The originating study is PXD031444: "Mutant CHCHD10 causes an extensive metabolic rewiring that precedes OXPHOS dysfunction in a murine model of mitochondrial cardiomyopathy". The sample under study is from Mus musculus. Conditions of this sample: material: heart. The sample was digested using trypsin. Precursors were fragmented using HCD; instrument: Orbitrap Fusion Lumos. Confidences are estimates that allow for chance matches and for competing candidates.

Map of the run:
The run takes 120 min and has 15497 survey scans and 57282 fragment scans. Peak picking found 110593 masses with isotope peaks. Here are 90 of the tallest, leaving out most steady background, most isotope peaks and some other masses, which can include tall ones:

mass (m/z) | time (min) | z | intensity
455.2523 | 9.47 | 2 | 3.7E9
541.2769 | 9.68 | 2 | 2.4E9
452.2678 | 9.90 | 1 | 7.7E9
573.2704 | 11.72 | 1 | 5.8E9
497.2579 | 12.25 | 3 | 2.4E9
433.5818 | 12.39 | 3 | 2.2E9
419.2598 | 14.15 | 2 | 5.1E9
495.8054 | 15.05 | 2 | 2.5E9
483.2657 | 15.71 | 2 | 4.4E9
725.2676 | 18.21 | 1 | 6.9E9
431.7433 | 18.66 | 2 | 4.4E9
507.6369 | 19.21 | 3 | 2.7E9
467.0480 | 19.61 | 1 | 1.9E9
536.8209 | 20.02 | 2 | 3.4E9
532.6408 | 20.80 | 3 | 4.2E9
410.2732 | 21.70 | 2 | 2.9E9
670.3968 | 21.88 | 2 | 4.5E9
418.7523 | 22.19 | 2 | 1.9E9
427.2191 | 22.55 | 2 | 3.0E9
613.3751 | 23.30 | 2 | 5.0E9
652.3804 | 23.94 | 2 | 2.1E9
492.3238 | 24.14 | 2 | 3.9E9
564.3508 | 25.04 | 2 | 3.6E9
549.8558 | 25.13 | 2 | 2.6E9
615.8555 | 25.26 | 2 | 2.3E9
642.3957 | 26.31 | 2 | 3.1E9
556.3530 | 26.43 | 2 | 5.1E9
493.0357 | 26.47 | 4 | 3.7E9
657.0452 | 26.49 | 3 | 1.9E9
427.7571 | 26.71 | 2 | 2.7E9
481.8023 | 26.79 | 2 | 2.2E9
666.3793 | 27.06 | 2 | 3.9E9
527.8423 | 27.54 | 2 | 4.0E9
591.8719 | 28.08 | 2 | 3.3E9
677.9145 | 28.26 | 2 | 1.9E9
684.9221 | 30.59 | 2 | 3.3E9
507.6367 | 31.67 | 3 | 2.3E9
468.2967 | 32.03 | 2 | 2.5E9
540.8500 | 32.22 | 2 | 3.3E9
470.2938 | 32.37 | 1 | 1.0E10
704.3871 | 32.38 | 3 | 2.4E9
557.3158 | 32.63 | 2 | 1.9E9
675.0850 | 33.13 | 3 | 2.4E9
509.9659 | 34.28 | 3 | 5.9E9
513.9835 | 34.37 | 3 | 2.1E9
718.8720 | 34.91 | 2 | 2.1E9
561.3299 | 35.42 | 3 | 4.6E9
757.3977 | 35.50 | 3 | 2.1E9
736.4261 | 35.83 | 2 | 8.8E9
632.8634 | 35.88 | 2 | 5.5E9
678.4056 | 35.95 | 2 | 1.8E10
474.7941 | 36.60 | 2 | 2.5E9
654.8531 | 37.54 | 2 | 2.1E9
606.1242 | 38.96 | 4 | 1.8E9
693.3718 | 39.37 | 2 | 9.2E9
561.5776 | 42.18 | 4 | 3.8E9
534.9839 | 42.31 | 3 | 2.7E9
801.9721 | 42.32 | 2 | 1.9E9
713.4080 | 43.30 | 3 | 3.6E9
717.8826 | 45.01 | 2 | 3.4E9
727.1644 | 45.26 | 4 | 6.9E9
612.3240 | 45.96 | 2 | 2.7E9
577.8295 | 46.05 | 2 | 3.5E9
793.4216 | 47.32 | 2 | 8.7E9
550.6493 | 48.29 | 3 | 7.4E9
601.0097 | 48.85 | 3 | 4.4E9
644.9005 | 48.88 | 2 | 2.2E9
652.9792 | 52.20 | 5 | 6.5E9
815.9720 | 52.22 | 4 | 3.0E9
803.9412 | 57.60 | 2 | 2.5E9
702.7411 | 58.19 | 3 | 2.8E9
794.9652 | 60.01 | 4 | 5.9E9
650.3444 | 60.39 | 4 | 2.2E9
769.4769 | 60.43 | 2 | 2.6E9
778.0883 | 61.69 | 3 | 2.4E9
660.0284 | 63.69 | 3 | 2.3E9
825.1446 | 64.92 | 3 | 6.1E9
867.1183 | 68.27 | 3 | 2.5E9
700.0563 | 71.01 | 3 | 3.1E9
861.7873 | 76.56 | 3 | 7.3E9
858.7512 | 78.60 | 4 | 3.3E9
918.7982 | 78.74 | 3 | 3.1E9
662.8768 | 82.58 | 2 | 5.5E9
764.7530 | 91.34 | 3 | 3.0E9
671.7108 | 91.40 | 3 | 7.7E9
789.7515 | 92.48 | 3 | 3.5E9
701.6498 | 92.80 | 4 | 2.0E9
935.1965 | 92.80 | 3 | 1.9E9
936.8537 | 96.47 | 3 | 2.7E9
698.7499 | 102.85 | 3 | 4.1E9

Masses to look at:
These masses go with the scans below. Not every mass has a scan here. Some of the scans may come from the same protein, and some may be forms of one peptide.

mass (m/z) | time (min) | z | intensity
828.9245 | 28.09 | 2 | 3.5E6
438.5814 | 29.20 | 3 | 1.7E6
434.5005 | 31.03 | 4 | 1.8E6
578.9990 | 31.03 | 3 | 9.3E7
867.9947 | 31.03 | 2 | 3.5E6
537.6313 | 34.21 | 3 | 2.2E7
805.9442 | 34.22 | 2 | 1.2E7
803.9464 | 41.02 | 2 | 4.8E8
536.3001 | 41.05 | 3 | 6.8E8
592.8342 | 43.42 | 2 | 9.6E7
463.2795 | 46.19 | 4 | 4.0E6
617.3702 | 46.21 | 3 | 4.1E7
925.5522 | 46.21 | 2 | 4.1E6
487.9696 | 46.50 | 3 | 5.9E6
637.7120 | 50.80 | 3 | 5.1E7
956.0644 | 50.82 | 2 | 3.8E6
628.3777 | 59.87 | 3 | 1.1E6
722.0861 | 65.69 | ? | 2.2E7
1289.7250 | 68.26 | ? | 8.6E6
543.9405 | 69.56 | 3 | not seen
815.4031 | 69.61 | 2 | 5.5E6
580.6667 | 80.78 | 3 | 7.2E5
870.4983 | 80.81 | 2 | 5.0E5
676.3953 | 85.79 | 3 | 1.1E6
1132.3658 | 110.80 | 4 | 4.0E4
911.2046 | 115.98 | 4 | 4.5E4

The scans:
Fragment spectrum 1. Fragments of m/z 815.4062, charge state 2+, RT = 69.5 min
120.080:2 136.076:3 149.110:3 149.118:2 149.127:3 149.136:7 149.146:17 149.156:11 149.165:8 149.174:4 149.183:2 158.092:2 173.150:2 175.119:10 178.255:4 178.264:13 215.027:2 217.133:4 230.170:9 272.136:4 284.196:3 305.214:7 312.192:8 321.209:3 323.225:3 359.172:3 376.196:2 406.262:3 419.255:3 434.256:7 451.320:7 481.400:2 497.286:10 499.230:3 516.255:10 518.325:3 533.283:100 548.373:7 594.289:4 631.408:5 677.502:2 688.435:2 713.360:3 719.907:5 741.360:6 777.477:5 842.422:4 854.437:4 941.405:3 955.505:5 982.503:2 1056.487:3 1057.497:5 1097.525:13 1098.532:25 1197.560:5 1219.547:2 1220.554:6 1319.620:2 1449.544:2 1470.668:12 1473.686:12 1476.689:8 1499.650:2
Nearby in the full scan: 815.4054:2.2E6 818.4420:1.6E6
ID: [TMTpro]-EC[Carbamidomethyl]FLQDPFNR
Match confidence: 0.99
Source protein: Mitochondrial intermediate peptidase (Mipep, A6H611)
Fragment ions:
175.119 → y1
533.283 → y4
434.256 → b1
594.289 → b2
741.360 → b3
854.437 → b4
982.503 → b5
1097.525 → b6
158.092 → y1-NH3
272.136 → y2-NH3
516.255 → y4-NH3
406.262 → a1
713.360 → a3
359.172 → internal-PFN
120.080 → F immonium
305.214 → tag ion

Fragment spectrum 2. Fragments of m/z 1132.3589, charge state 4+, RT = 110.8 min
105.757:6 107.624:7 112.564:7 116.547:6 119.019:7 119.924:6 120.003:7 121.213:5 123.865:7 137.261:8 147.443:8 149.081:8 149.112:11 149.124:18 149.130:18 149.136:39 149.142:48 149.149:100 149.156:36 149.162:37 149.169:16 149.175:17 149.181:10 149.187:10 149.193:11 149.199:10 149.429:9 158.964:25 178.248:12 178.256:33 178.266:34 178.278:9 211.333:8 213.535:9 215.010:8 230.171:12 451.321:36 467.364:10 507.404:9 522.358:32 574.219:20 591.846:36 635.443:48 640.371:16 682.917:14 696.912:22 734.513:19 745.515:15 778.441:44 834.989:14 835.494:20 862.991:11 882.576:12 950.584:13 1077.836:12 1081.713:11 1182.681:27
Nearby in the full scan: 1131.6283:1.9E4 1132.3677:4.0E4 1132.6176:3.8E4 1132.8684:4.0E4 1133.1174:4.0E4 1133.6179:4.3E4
ID: [TMTpro]-LTLLHNGEPLYIPVTQEPAPMTEDLLEEQSEVLAK[TMTpro]
Match confidence: 0.90
Source protein: Rab3 GTPase-activating protein catalytic subunit (Rab3gap1, Q80UJ7)
Fragment ions:
451.321 → y1
522.358 → y2
635.443 → y3
734.513 → y4
950.584 → y6
745.515 → b4
882.576 → b5
1182.681 → b8
591.846 → b8²⁺
640.371 → b9²⁺
696.912 → b10²⁺
778.441 → b11²⁺
834.989 → b12²⁺
574.219 → internal-PMTED
835.494 → b12²⁺ isotope

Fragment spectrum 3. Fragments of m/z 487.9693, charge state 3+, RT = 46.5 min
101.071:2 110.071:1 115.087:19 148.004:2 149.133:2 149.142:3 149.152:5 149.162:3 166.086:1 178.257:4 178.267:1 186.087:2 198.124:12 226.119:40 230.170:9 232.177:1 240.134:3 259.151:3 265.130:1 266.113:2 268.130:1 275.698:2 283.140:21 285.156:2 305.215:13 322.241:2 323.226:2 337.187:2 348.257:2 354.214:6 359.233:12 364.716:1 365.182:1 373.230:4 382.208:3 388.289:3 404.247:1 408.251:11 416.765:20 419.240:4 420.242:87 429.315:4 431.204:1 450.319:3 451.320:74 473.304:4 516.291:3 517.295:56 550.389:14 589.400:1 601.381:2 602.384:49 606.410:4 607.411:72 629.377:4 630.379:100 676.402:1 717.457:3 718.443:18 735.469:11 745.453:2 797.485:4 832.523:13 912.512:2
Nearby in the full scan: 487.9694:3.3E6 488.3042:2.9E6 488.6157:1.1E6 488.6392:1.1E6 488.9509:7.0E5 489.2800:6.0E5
ID: [TMTpro]-DPLPQGVK[TMTpro]
Match confidence: 0.99
Source protein: Paralemmin-1 (Palm, Q9Z0P4)
Fragment ions:
451.320 → y1
550.389 → y2
275.698 → y2²⁺
607.411 → y3
735.469 → y4
832.523 → y5
416.765 → y5²⁺
473.304 → y6²⁺
420.242 → b1
517.295 → b2
630.379 → b3
912.512 → b6
589.400 → y3-H2O
717.457 → y4-H2O
718.443 → y4-NH3
408.251 → y5-NH3²⁺
602.384 → a3
186.087 → internal-QG
198.124 → internal-PQ-CO
226.119 → internal-PQ
283.140 → internal-PQG
285.156 → internal-QGV
382.208 → internal-PQGV
101.071 → Q immonium
305.215 → tag ion

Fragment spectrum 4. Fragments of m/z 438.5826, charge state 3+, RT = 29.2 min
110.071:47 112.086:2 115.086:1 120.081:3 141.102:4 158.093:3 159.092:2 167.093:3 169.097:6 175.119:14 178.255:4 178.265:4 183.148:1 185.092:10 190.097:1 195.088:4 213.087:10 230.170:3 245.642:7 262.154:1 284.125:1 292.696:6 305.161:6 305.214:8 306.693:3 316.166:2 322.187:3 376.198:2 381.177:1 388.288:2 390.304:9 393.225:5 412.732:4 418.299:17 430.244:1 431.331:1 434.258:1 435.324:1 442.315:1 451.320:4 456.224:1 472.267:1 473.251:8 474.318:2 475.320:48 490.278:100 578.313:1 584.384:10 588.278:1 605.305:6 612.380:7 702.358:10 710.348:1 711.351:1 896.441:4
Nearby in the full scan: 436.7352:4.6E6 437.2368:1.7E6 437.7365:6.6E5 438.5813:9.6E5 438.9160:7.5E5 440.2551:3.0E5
ID: [TMTpro]-IGHPDPAFR
Match confidence: 0.99
Source protein: Mitochondrial intermediate peptidase (Mipep, A6H611)
Fragment ions:
175.119 → y1
322.187 → y2
393.225 → y3
490.278 → y4
245.642 → y4²⁺
605.305 → y5
702.358 → y6
896.441 → y8
418.299 → b1
475.320 → b2
612.380 → b3
306.693 → b3²⁺
412.732 → b5²⁺
158.093 → y1-NH3
305.161 → y2-NH3
376.198 → y3-NH3
472.267 → y4-H2O
473.251 → y4-NH3
588.278 → y5-NH3
390.304 → a1
584.384 → a3
141.102 → internal-PA-CO
167.093 → internal-GH-CO
169.097 → internal-PA
185.092 → internal-PD-CO
195.088 → internal-GH
213.087 → internal-PD
284.125 → internal-DPA
316.166 → internal-PAF
381.177 → internal-PDPA
110.071 → H immonium
112.086 → R-NH3 immonium
120.081 → F immonium
305.214 → tag ion

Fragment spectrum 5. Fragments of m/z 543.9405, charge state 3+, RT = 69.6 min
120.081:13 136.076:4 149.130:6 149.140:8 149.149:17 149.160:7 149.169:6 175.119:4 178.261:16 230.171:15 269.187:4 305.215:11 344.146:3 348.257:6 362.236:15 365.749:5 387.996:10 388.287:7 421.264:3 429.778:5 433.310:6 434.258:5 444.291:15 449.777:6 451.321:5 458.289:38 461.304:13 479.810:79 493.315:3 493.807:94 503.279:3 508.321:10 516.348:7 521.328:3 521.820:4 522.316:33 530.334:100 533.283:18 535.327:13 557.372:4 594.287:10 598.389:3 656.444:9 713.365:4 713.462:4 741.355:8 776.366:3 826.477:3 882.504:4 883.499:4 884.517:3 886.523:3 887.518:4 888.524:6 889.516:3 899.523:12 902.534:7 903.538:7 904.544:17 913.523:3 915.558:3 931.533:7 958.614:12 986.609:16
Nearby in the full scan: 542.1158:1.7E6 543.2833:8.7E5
The same neutral mass as scan 1, at another charge and at about the same time. Shared peaks include that scan's b1, b2, b3, y1 and y4.
ID: [TMTpro]-EC[Carbamidomethyl]FLQDPFNR
Match confidence: 0.90
Source protein: Mitochondrial intermediate peptidase (Mipep, A6H611)
Fragment ions:
175.119 → y1
533.283 → y4
776.366 → y6
434.258 → b1
594.287 → b2
741.355 → b3
713.365 → a3
120.081 → F immonium
305.215 → tag ion

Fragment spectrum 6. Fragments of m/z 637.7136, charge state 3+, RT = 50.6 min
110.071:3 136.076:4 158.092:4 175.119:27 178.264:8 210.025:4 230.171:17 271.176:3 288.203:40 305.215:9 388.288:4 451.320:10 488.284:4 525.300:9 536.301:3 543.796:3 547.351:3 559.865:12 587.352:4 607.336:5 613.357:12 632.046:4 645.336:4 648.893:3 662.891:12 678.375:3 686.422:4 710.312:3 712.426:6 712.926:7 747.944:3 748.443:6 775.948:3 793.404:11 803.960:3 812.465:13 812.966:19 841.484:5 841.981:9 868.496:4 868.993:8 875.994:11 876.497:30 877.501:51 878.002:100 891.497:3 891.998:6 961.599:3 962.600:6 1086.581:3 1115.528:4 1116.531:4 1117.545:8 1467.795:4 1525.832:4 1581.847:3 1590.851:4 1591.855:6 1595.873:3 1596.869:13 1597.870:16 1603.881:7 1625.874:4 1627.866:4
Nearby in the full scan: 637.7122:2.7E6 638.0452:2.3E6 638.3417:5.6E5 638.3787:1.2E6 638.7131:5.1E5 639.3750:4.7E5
ID: [TMTpro]-GSSAADK[TMTpro]VVAEIR
Match confidence: 0.99
Source protein: Peroxisomal multifunctional enzyme type 2 (Hsd17b4, P51660)
Fragment ions:
175.119 → y1
288.203 → y2
488.284 → y4
587.352 → y5
686.422 → y6
559.865 → y7²⁺
536.301 → b3
607.336 → b4
678.375 → b5
793.404 → b6
613.357 → b7²⁺
662.891 → b8²⁺
712.426 → b9²⁺
747.944 → b10²⁺
812.465 → b11²⁺
158.092 → y1-NH3
271.176 → y2-NH3
305.215 → tag ion
712.926 → b9²⁺ isotope
812.966 → b11²⁺ isotope

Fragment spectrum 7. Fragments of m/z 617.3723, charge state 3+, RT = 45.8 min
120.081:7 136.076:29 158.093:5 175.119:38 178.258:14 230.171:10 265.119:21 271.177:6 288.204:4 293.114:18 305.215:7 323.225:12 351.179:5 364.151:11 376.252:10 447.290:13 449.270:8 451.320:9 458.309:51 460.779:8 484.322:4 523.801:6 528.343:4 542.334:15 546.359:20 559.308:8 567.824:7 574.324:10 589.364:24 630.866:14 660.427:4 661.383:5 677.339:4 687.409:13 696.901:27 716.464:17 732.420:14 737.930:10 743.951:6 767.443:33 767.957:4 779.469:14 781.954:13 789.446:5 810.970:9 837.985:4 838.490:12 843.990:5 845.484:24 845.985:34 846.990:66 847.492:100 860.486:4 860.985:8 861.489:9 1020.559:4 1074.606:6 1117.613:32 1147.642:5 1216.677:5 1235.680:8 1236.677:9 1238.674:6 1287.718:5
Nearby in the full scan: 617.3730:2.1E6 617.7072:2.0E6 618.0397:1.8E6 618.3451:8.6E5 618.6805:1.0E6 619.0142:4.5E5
ID: [TMTpro]-AAVAVPNRPPDAVLR
Match confidence: 0.99
Source protein: Peroxisomal multifunctional enzyme type 2 (Hsd17b4, P51660)
Fragment ions:
175.119 → y1
288.204 → y2
458.309 → y4
767.443 → y7
567.824 → y10²⁺
737.930 → y14²⁺
376.252 → b1
447.290 → b2
546.359 → b3
716.464 → b5
542.334 → b8²⁺
696.901 → b11²⁺
732.420 → b12²⁺
781.954 → b13²⁺
838.490 → b14²⁺
158.093 → y1-NH3
271.177 → y2-NH3
1020.559 → y9-NH3
1117.613 → y10-NH3
559.308 → y10-NH3²⁺
1216.677 → y11-NH3
1287.718 → y12-NH3
528.343 → b3-H2O
677.339 → internal-PNRPPD
305.215 → tag ion

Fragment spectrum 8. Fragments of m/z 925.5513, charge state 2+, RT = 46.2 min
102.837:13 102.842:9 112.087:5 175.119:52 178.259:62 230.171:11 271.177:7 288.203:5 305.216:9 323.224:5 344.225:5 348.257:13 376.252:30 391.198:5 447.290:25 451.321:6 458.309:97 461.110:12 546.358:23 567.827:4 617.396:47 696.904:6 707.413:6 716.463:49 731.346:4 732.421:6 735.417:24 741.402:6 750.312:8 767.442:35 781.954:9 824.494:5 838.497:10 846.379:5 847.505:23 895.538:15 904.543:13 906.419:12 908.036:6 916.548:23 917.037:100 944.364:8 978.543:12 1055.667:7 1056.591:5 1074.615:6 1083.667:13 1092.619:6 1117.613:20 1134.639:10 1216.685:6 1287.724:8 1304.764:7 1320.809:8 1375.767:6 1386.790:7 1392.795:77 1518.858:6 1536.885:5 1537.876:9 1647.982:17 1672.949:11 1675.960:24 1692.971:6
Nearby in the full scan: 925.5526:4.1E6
The same neutral mass as scan 7, at another charge and at about the same time. The peaks in common include that scan's b12²⁺, b13²⁺, b14²⁺, y1, y2, y4, y7 and y10²⁺.
ID: [TMTpro]-AAVAVPNRPPDAVLR
Match confidence: 0.99
Source protein: Peroxisomal multifunctional enzyme type 2 (Hsd17b4, P51660)
Fragment ions:
175.119 → y1
288.203 → y2
458.309 → y4
767.442 → y7
1134.639 → y10
567.827 → y10²⁺
376.252 → b1
447.290 → b2
546.358 → b3
617.396 → b4
716.463 → b5
1083.667 → b8
1392.795 → b11
696.904 → b11²⁺
732.421 → b12²⁺
781.954 → b13²⁺
838.497 → b14²⁺
271.177 → y2-NH3
1117.613 → y10-NH3
1216.685 → y11-NH3
1287.724 → y12-NH3
1386.790 → y13-NH3
1375.767 → b11-NH3
348.257 → a1
1055.667 → a8
916.548 → precursor-H2O²⁺
917.037 → precursor-NH3²⁺
112.087 → R-NH3 immonium
305.216 → tag ion

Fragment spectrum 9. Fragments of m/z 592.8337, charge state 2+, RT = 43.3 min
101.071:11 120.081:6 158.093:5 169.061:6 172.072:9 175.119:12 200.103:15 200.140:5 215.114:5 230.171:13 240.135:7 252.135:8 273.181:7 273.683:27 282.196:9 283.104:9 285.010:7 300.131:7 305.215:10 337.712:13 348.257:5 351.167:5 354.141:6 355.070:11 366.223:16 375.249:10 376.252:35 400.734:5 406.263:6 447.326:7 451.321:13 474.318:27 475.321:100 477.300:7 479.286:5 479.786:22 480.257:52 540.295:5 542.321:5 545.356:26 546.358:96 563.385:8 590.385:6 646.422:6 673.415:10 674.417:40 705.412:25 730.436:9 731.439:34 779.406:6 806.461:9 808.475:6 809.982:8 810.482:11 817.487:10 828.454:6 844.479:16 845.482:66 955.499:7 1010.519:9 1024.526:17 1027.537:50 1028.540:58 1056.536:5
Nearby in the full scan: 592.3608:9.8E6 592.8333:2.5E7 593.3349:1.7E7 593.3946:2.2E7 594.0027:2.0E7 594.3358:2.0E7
ID: [TMTpro]-TALDTFGR
Match confidence: 0.90
Source protein: Peroxisomal multifunctional enzyme type 2 (Hsd17b4, P51660)
Fragment ions:
175.119 → y1
480.257 → y4
779.406 → y7
406.263 → b1
477.300 → b2
590.385 → b3
705.412 → b4
806.461 → b5
158.093 → y1-NH3
215.114 → y2-NH3
120.081 → F immonium
305.215 → tag ion

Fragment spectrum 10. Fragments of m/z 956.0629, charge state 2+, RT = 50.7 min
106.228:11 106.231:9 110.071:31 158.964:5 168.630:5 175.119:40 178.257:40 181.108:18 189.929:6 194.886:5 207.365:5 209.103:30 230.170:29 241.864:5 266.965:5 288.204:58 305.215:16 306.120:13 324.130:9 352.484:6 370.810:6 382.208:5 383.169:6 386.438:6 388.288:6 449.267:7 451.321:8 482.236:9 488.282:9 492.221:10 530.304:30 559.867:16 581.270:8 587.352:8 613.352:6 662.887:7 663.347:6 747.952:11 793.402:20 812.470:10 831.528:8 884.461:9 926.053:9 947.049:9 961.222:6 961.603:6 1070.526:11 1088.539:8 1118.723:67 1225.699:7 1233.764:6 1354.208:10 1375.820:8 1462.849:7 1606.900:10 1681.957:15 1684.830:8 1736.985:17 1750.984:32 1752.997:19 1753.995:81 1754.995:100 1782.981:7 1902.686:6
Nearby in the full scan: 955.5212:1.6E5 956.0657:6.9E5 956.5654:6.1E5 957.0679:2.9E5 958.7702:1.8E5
Same neutral mass as scan 6, in a different charge state and at about the same time. Recurring here: scan 6's b8²⁺, b10²⁺, b11²⁺, y1, y2, y4, y5 and y7²⁺.
ID: [TMTpro]-GSSAADK[TMTpro]VVAEIR
Match confidence: 0.99
Source protein: Peroxisomal multifunctional enzyme type 2 (Hsd17b4, P51660)
Fragment ions:
175.119 → y1
288.204 → y2
488.282 → y4
587.352 → y5
1118.723 → y7
559.867 → y7²⁺
1233.764 → y8
1375.820 → y10
1462.849 → y11
449.267 → b2
793.402 → b6
1225.699 → b7
613.352 → b7²⁺
662.887 → b8²⁺
747.952 → b10²⁺
812.470 → b11²⁺
1736.985 → b12
1606.900 → b11-NH3
947.049 → precursor-H2O²⁺
305.215 → tag ion

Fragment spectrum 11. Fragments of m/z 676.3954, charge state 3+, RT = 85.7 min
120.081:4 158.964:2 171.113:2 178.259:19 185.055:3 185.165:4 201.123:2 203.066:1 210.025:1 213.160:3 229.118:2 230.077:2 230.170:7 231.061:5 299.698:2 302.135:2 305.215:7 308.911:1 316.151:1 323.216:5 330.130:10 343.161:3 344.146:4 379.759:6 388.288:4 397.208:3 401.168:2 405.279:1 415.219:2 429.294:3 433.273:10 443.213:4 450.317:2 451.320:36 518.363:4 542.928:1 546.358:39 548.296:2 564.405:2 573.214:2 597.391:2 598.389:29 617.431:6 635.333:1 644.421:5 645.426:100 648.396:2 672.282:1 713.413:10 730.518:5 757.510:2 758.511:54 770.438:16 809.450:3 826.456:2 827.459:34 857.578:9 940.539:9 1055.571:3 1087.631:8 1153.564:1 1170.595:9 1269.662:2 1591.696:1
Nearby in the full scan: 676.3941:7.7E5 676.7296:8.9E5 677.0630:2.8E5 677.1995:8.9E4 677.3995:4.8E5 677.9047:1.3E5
ID: [TMTpro]-GALVIVN[Deamidated]DLGGDFK[TMTpro]
Match confidence: 0.98
Source protein: Peroxisomal multifunctional enzyme type 2 (Hsd17b4, P51660)
Fragment ions:
451.320 → y1
598.389 → y2
299.698 → y2²⁺
713.413 → y3
770.438 → y4
827.459 → y5
940.539 → y6
1055.571 → y7
1170.595 → y8
1269.662 → y9
635.333 → y9²⁺
433.273 → b2
546.358 → b3
645.426 → b4
758.511 → b5
857.578 → b6
1087.631 → b8
809.450 → y5-H2O
1153.564 → y8-NH3
405.279 → a2
518.363 → a3
617.431 → a4
730.518 → a5
171.113 → internal-LG
185.165 → internal-LV-CO
201.123 → internal-DL-CO
203.066 → internal-N[Deamidated]D-CO
213.160 → internal-LV
229.118 → internal-DL
230.077 → internal-GGD
231.061 → internal-N[Deamidated]D
330.130 → internal-VN[Deamidated]D
343.161 → internal-DLGG
344.146 → internal-N[Deamidated]DL
401.168 → internal-N[Deamidated]DLG
443.213 → internal-IVN[Deamidated]D
120.081 → F immonium
305.215 → tag ion

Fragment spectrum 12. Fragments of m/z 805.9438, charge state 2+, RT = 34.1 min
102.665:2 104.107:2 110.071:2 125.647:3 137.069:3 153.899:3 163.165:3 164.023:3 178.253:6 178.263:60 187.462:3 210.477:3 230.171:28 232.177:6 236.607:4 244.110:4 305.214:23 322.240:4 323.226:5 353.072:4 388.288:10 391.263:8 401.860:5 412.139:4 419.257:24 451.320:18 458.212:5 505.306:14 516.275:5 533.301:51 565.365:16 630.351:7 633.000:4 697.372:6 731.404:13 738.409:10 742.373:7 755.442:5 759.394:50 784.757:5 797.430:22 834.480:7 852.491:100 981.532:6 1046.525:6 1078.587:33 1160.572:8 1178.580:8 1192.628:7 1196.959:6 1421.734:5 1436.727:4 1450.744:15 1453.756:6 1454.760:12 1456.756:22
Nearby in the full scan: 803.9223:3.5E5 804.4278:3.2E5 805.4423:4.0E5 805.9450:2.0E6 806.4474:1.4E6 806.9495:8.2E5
ID: [TMTpro]-NNPEPW[Trp->Kynurenin]NK[TMTpro]
Match confidence: 0.90
Source protein: Cytochrome c oxidase subunit NDUFA4 (Ndufa4, Q62425)
Fragment ions:
451.320 → y1
565.365 → y2
755.442 → y3
852.491 → y4
981.532 → y5
1078.587 → y6
1192.628 → y7
419.257 → b1
533.301 → b2
630.351 → b3
759.394 → b4
1046.525 → b6
1160.572 → b7
738.409 → y3-NH3
834.480 → y4-H2O
516.275 → b2-NH3
742.373 → b4-NH3
391.263 → a1
505.306 → a2
731.404 → a4
797.430 → precursor-NH3²⁺
305.214 → tag ion

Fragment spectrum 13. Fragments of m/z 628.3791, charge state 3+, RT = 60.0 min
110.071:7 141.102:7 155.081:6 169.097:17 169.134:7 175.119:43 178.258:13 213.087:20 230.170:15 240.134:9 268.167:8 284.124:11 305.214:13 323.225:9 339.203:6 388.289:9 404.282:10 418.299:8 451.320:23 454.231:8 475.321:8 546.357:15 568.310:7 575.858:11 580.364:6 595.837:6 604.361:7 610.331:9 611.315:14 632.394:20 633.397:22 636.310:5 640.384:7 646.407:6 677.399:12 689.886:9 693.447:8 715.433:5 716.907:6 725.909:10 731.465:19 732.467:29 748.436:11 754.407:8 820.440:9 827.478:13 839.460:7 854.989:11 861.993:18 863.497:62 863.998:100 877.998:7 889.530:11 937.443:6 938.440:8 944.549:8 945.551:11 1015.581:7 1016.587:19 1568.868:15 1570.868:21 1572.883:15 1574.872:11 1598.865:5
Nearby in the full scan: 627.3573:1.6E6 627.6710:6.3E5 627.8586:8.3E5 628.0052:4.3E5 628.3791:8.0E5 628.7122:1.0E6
ID: [TMTpro]-GLEESITRLEK[TMTpro]
Match confidence: 0.90
Source protein: Paralemmin-1 (Palm, Q9Z0P4)
Fragment ions:
451.320 → y1
580.364 → y2
693.447 → y3
575.858 → y7²⁺
640.384 → y8²⁺
475.321 → b2
604.361 → b3
820.440 → b5
595.837 → b8²⁺
716.907 → b10²⁺
305.214 → tag ion

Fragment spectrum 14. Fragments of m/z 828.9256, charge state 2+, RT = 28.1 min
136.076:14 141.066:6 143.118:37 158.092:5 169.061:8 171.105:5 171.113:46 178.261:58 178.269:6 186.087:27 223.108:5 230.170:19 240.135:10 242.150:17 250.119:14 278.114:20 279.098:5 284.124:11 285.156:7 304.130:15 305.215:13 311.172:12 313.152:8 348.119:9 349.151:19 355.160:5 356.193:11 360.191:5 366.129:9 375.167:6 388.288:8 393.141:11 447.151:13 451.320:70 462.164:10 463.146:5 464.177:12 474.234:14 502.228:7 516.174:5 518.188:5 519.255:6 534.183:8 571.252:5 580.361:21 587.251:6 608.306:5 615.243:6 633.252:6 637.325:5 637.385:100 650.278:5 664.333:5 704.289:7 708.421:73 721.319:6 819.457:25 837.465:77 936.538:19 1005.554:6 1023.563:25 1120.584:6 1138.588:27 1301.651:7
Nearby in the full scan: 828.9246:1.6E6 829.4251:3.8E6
ID: AVANYDSVEAGEK[TMTpro]
Match confidence: 0.99
Source protein: Peroxisomal multifunctional enzyme type 2 (Hsd17b4, P51660)
Fragment ions:
451.320 → y1
580.361 → y2
637.385 → y3
708.421 → y4
837.465 → y5
936.538 → y6
1023.563 → y7
1138.588 → y8
1301.651 → y9
171.113 → b2
242.150 → b3
356.193 → b4
519.255 → b5
721.319 → b7
819.457 → y5-H2O
1005.554 → y7-H2O
1120.584 → y8-H2O
502.228 → b5-NH3
704.289 → b7-NH3
143.118 → a2
158.092 → internal-AN-CO
186.087 → internal-AN
250.119 → internal-NY-CO
278.114 → internal-NY
279.098 → internal-YD
285.156 → internal-VAN
348.119 → internal-YDS-H2O
349.151 → internal-ANY
366.129 → internal-YDS
393.141 → internal-NYD
464.177 → internal-ANYD
136.076 → Y immonium
305.215 → tag ion

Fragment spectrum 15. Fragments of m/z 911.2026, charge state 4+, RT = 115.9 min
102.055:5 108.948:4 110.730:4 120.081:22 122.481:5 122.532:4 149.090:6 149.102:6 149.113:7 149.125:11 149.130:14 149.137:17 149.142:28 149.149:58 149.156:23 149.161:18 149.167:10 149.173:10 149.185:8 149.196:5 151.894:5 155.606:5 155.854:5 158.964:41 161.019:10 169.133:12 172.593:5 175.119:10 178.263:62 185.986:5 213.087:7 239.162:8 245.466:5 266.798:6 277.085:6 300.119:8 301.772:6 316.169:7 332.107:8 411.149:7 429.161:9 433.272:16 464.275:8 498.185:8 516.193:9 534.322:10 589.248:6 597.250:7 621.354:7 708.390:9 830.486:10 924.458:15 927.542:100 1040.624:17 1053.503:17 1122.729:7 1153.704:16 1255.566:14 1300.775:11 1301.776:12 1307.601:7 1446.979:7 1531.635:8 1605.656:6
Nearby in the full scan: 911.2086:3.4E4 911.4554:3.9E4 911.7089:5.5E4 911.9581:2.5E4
ID: [TMTpro]-QTSSSEESDEM[Oxidation]PVPDSESVFIIPGSVLLWR
Match confidence: 0.90
Source protein: Oxysterol-binding protein-related protein 1 (Osbpl1a, Q91XL9)
Fragment ions:
175.119 → y1
830.486 → y7
927.542 → y8
464.275 → y8²⁺
1040.624 → y9
1153.704 → y10
1300.775 → y11
433.272 → b1
534.322 → b2
621.354 → b3
708.390 → b4
924.458 → b6
1053.503 → b7
1255.566 → b9
1531.635 → b11
300.119 → internal-PDS
332.107 → internal-ESD
429.161 → internal-PDSE
516.193 → internal-PDSES
102.055 → E immonium
120.081 → F immonium
1301.776 → y11 isotope

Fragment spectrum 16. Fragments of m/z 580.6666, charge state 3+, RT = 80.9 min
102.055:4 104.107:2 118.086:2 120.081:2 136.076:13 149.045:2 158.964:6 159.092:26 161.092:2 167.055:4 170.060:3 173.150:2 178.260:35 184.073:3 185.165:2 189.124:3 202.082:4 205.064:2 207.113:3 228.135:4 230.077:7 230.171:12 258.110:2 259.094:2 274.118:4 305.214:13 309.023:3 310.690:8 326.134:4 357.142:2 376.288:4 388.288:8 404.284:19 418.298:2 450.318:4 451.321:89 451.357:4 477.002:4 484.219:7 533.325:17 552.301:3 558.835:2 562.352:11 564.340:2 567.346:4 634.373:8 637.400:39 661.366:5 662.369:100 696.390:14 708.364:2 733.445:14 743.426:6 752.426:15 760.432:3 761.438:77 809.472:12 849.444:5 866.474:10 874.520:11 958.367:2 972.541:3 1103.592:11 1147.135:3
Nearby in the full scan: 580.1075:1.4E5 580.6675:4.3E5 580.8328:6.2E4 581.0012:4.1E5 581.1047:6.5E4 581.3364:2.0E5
ID: [TMTpro]-VEEVLNDWK[TMTpro]
Match confidence: 0.99
Source protein: Rab3 GTPase-activating protein catalytic subunit (Rab3gap1, Q80UJ7)
Fragment ions:
451.321 → y1
637.400 → y2
752.426 → y3
866.474 → y4
404.284 → b1
533.325 → b2
662.369 → b3
761.438 → b4
874.520 → b5
1103.592 → b7
310.690 → y2-NH3²⁺
849.444 → y4-NH3
743.426 → b4-H2O
376.288 → a1
634.373 → a3
733.445 → a4
202.082 → internal-ND-CO
228.135 → internal-LN
230.077 → internal-ND
259.094 → internal-EE
102.055 → E immonium
159.092 → W immonium
305.214 → tag ion

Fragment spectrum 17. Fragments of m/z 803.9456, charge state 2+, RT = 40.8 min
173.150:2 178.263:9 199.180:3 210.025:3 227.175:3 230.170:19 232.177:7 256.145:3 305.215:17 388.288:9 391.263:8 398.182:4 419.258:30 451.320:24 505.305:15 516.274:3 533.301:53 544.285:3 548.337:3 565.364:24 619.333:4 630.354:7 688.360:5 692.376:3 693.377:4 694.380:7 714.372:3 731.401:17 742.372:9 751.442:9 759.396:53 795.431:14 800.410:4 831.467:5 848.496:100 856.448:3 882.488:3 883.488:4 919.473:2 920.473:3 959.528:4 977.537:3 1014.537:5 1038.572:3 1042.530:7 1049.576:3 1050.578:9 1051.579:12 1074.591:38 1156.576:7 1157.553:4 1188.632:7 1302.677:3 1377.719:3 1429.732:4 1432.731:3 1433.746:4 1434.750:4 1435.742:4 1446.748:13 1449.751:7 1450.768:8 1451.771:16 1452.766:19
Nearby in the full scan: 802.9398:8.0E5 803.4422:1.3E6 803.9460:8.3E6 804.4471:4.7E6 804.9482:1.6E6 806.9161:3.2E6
Compared with scan 12, this peptide measures about 4.00 Da lighter. Recurring here: that scan's b1, b2, b3, b4, y1 and y2. Shifted by that mass: that scan's b6 to 1042.530, b7 to 1156.576, y3 to 751.442, y4 to 848.496, y5 to 977.537.
ID: [TMTpro]-NNPEPWNK[TMTpro]
Match confidence: 0.99
Source protein: Cytochrome c oxidase subunit NDUFA4 (Ndufa4, Q62425)
Fragment ions:
451.320 → y1
565.364 → y2
751.442 → y3
848.496 → y4
977.537 → y5
1074.591 → y6
1188.632 → y7
419.258 → b1
533.301 → b2
630.354 → b3
759.396 → b4
856.448 → b5
1042.530 → b6
1156.576 → b7
548.337 → y2-NH3
831.467 → y4-NH3
959.528 → y5-H2O
516.274 → b2-NH3
742.372 → b4-NH3
391.263 → a1
505.305 → a2
731.401 → a4
1014.537 → a6
795.431 → precursor-NH3²⁺
398.182 → internal-PWN
305.215 → tag ion

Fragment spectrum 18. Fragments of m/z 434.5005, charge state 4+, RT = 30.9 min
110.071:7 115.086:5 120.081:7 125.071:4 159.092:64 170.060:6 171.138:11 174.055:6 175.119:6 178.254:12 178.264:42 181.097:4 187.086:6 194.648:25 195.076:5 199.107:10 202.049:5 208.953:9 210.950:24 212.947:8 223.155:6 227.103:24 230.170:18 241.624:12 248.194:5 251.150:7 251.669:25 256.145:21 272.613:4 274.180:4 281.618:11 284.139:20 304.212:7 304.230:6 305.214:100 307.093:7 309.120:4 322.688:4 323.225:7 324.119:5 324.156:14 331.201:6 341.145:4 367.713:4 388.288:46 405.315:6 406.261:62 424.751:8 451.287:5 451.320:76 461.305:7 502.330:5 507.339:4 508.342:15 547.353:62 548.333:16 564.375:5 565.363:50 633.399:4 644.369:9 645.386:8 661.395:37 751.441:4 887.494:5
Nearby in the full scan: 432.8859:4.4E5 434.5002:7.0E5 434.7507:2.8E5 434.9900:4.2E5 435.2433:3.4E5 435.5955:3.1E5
Compared with scan 17, this peptide measures about 128.10 Da heavier. The peaks in common include that scan's y1, y2 and y3. Moved by the same mass: that scan's b1 to 547.353 (b2 here), b2 to 661.395 (b3 here), b4 to 887.494 (b5 here).
ID: K[TMTpro]NNPEPWNK[TMTpro]
Match confidence: 0.85
Alternative assignments: [TMTpro]-KNNPEPWNK[TMTpro], probability 0.05
Source protein: Cytochrome c oxidase subunit NDUFA4 (Ndufa4, Q62425)
Fragment ions, taking the likeliest candidate:
451.320 → y1
565.363 → y2
751.441 → y3
424.751 → y4²⁺
547.353 → b2
274.180 → b2²⁺
661.395 → b3
331.201 → b3²⁺
887.494 → b5
548.333 → y2-NH3
367.713 → y3-NH3²⁺
644.369 → b3-NH3
322.688 → b3-NH3²⁺
405.315 → a1
633.399 → a3
324.156 → internal-PEP
341.145 → internal-NPE
159.092 → W immonium
305.214 → tag ion

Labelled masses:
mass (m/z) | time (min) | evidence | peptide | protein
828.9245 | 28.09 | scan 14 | AVANYDSVEAGEK[TMTpro] | Hsd17b4
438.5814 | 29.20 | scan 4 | [TMTpro]-IGHPDPAFR | Mipep
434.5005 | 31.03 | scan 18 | K[TMTpro]NNPEPWNK[TMTpro] (site uncertain) | Ndufa4
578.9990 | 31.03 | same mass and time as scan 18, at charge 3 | K[TMTpro]NNPEPWNK[TMTpro] (site uncertain) | Ndufa4
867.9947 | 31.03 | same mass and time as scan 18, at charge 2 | K[TMTpro]NNPEPWNK[TMTpro] (site uncertain) | Ndufa4
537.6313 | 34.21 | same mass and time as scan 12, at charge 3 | [TMTpro]-NNPEPW[Trp->Kynurenin]NK[TMTpro] | Ndufa4
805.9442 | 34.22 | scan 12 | [TMTpro]-NNPEPW[Trp->Kynurenin]NK[TMTpro] | Ndufa4
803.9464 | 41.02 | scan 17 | [TMTpro]-NNPEPWNK[TMTpro] | Ndufa4
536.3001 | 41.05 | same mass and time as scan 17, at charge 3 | [TMTpro]-NNPEPWNK[TMTpro] | Ndufa4
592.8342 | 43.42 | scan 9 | [TMTpro]-TALDTFGR | Hsd17b4
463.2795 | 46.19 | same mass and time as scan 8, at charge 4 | [TMTpro]-AAVAVPNRPPDAVLR | Hsd17b4
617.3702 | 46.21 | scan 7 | [TMTpro]-AAVAVPNRPPDAVLR | Hsd17b4
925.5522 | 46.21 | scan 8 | [TMTpro]-AAVAVPNRPPDAVLR | Hsd17b4
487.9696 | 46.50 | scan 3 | [TMTpro]-DPLPQGVK[TMTpro] | Palm
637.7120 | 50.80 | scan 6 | [TMTpro]-GSSAADK[TMTpro]VVAEIR | Hsd17b4
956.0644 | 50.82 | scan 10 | [TMTpro]-GSSAADK[TMTpro]VVAEIR | Hsd17b4
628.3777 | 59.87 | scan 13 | [TMTpro]-GLEESITRLEK[TMTpro] | Palm
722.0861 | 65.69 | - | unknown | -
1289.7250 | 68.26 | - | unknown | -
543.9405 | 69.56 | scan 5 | [TMTpro]-EC[Carbamidomethyl]FLQDPFNR | Mipep
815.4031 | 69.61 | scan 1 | [TMTpro]-EC[Carbamidomethyl]FLQDPFNR | Mipep
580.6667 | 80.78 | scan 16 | [TMTpro]-VEEVLNDWK[TMTpro] | Rab3gap1
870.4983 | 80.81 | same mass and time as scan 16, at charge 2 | [TMTpro]-VEEVLNDWK[TMTpro] | Rab3gap1
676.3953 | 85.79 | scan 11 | [TMTpro]-GALVIVN[Deamidated]DLGGDFK[TMTpro] | Hsd17b4
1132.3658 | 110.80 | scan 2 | [TMTpro]-LTLLHNGEPLYIPVTQEPAPMTEDLLEEQSEVLAK[TMTpro] | Rab3gap1
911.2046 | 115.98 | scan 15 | [TMTpro]-QTSSSEESDEM[Oxidation]PVPDSESVFIIPGSVLLWR | Osbpl1a

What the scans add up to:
- Scans 1, 4 and 5: 2 peptides of Mitochondrial intermediate peptidase (Mipep, A6H611). These scans cover residues 125-133 and 646-655 of its 711 residues.
- Scans 2 and 16: 2 peptides of Rab3 GTPase-activating protein catalytic subunit (Rab3gap1, Q80UJ7). These scans cover residues 30-38 and 626-660 of its 981 residues.
- Scans 3 and 13: 2 peptides of Paralemmin-1 (Palm, Q9Z0P4). These scans cover residues 83-93 and 196-203 of its 383 residues.
- Scans 6, 7, 8, 9, 10, 11 and 14: 5 peptides of Peroxisomal multifunctional enzyme type 2 (Hsd17b4, P51660). These scans cover residues 33-46, 51-63, 69-81, 85-92 and 479-493 of its 735 residues.
- Scans 12, 17 and 18: 2 peptides of Cytochrome c oxidase subunit NDUFA4 (Ndufa4, Q62425). These scans cover residues 48-56 of its 82 residues.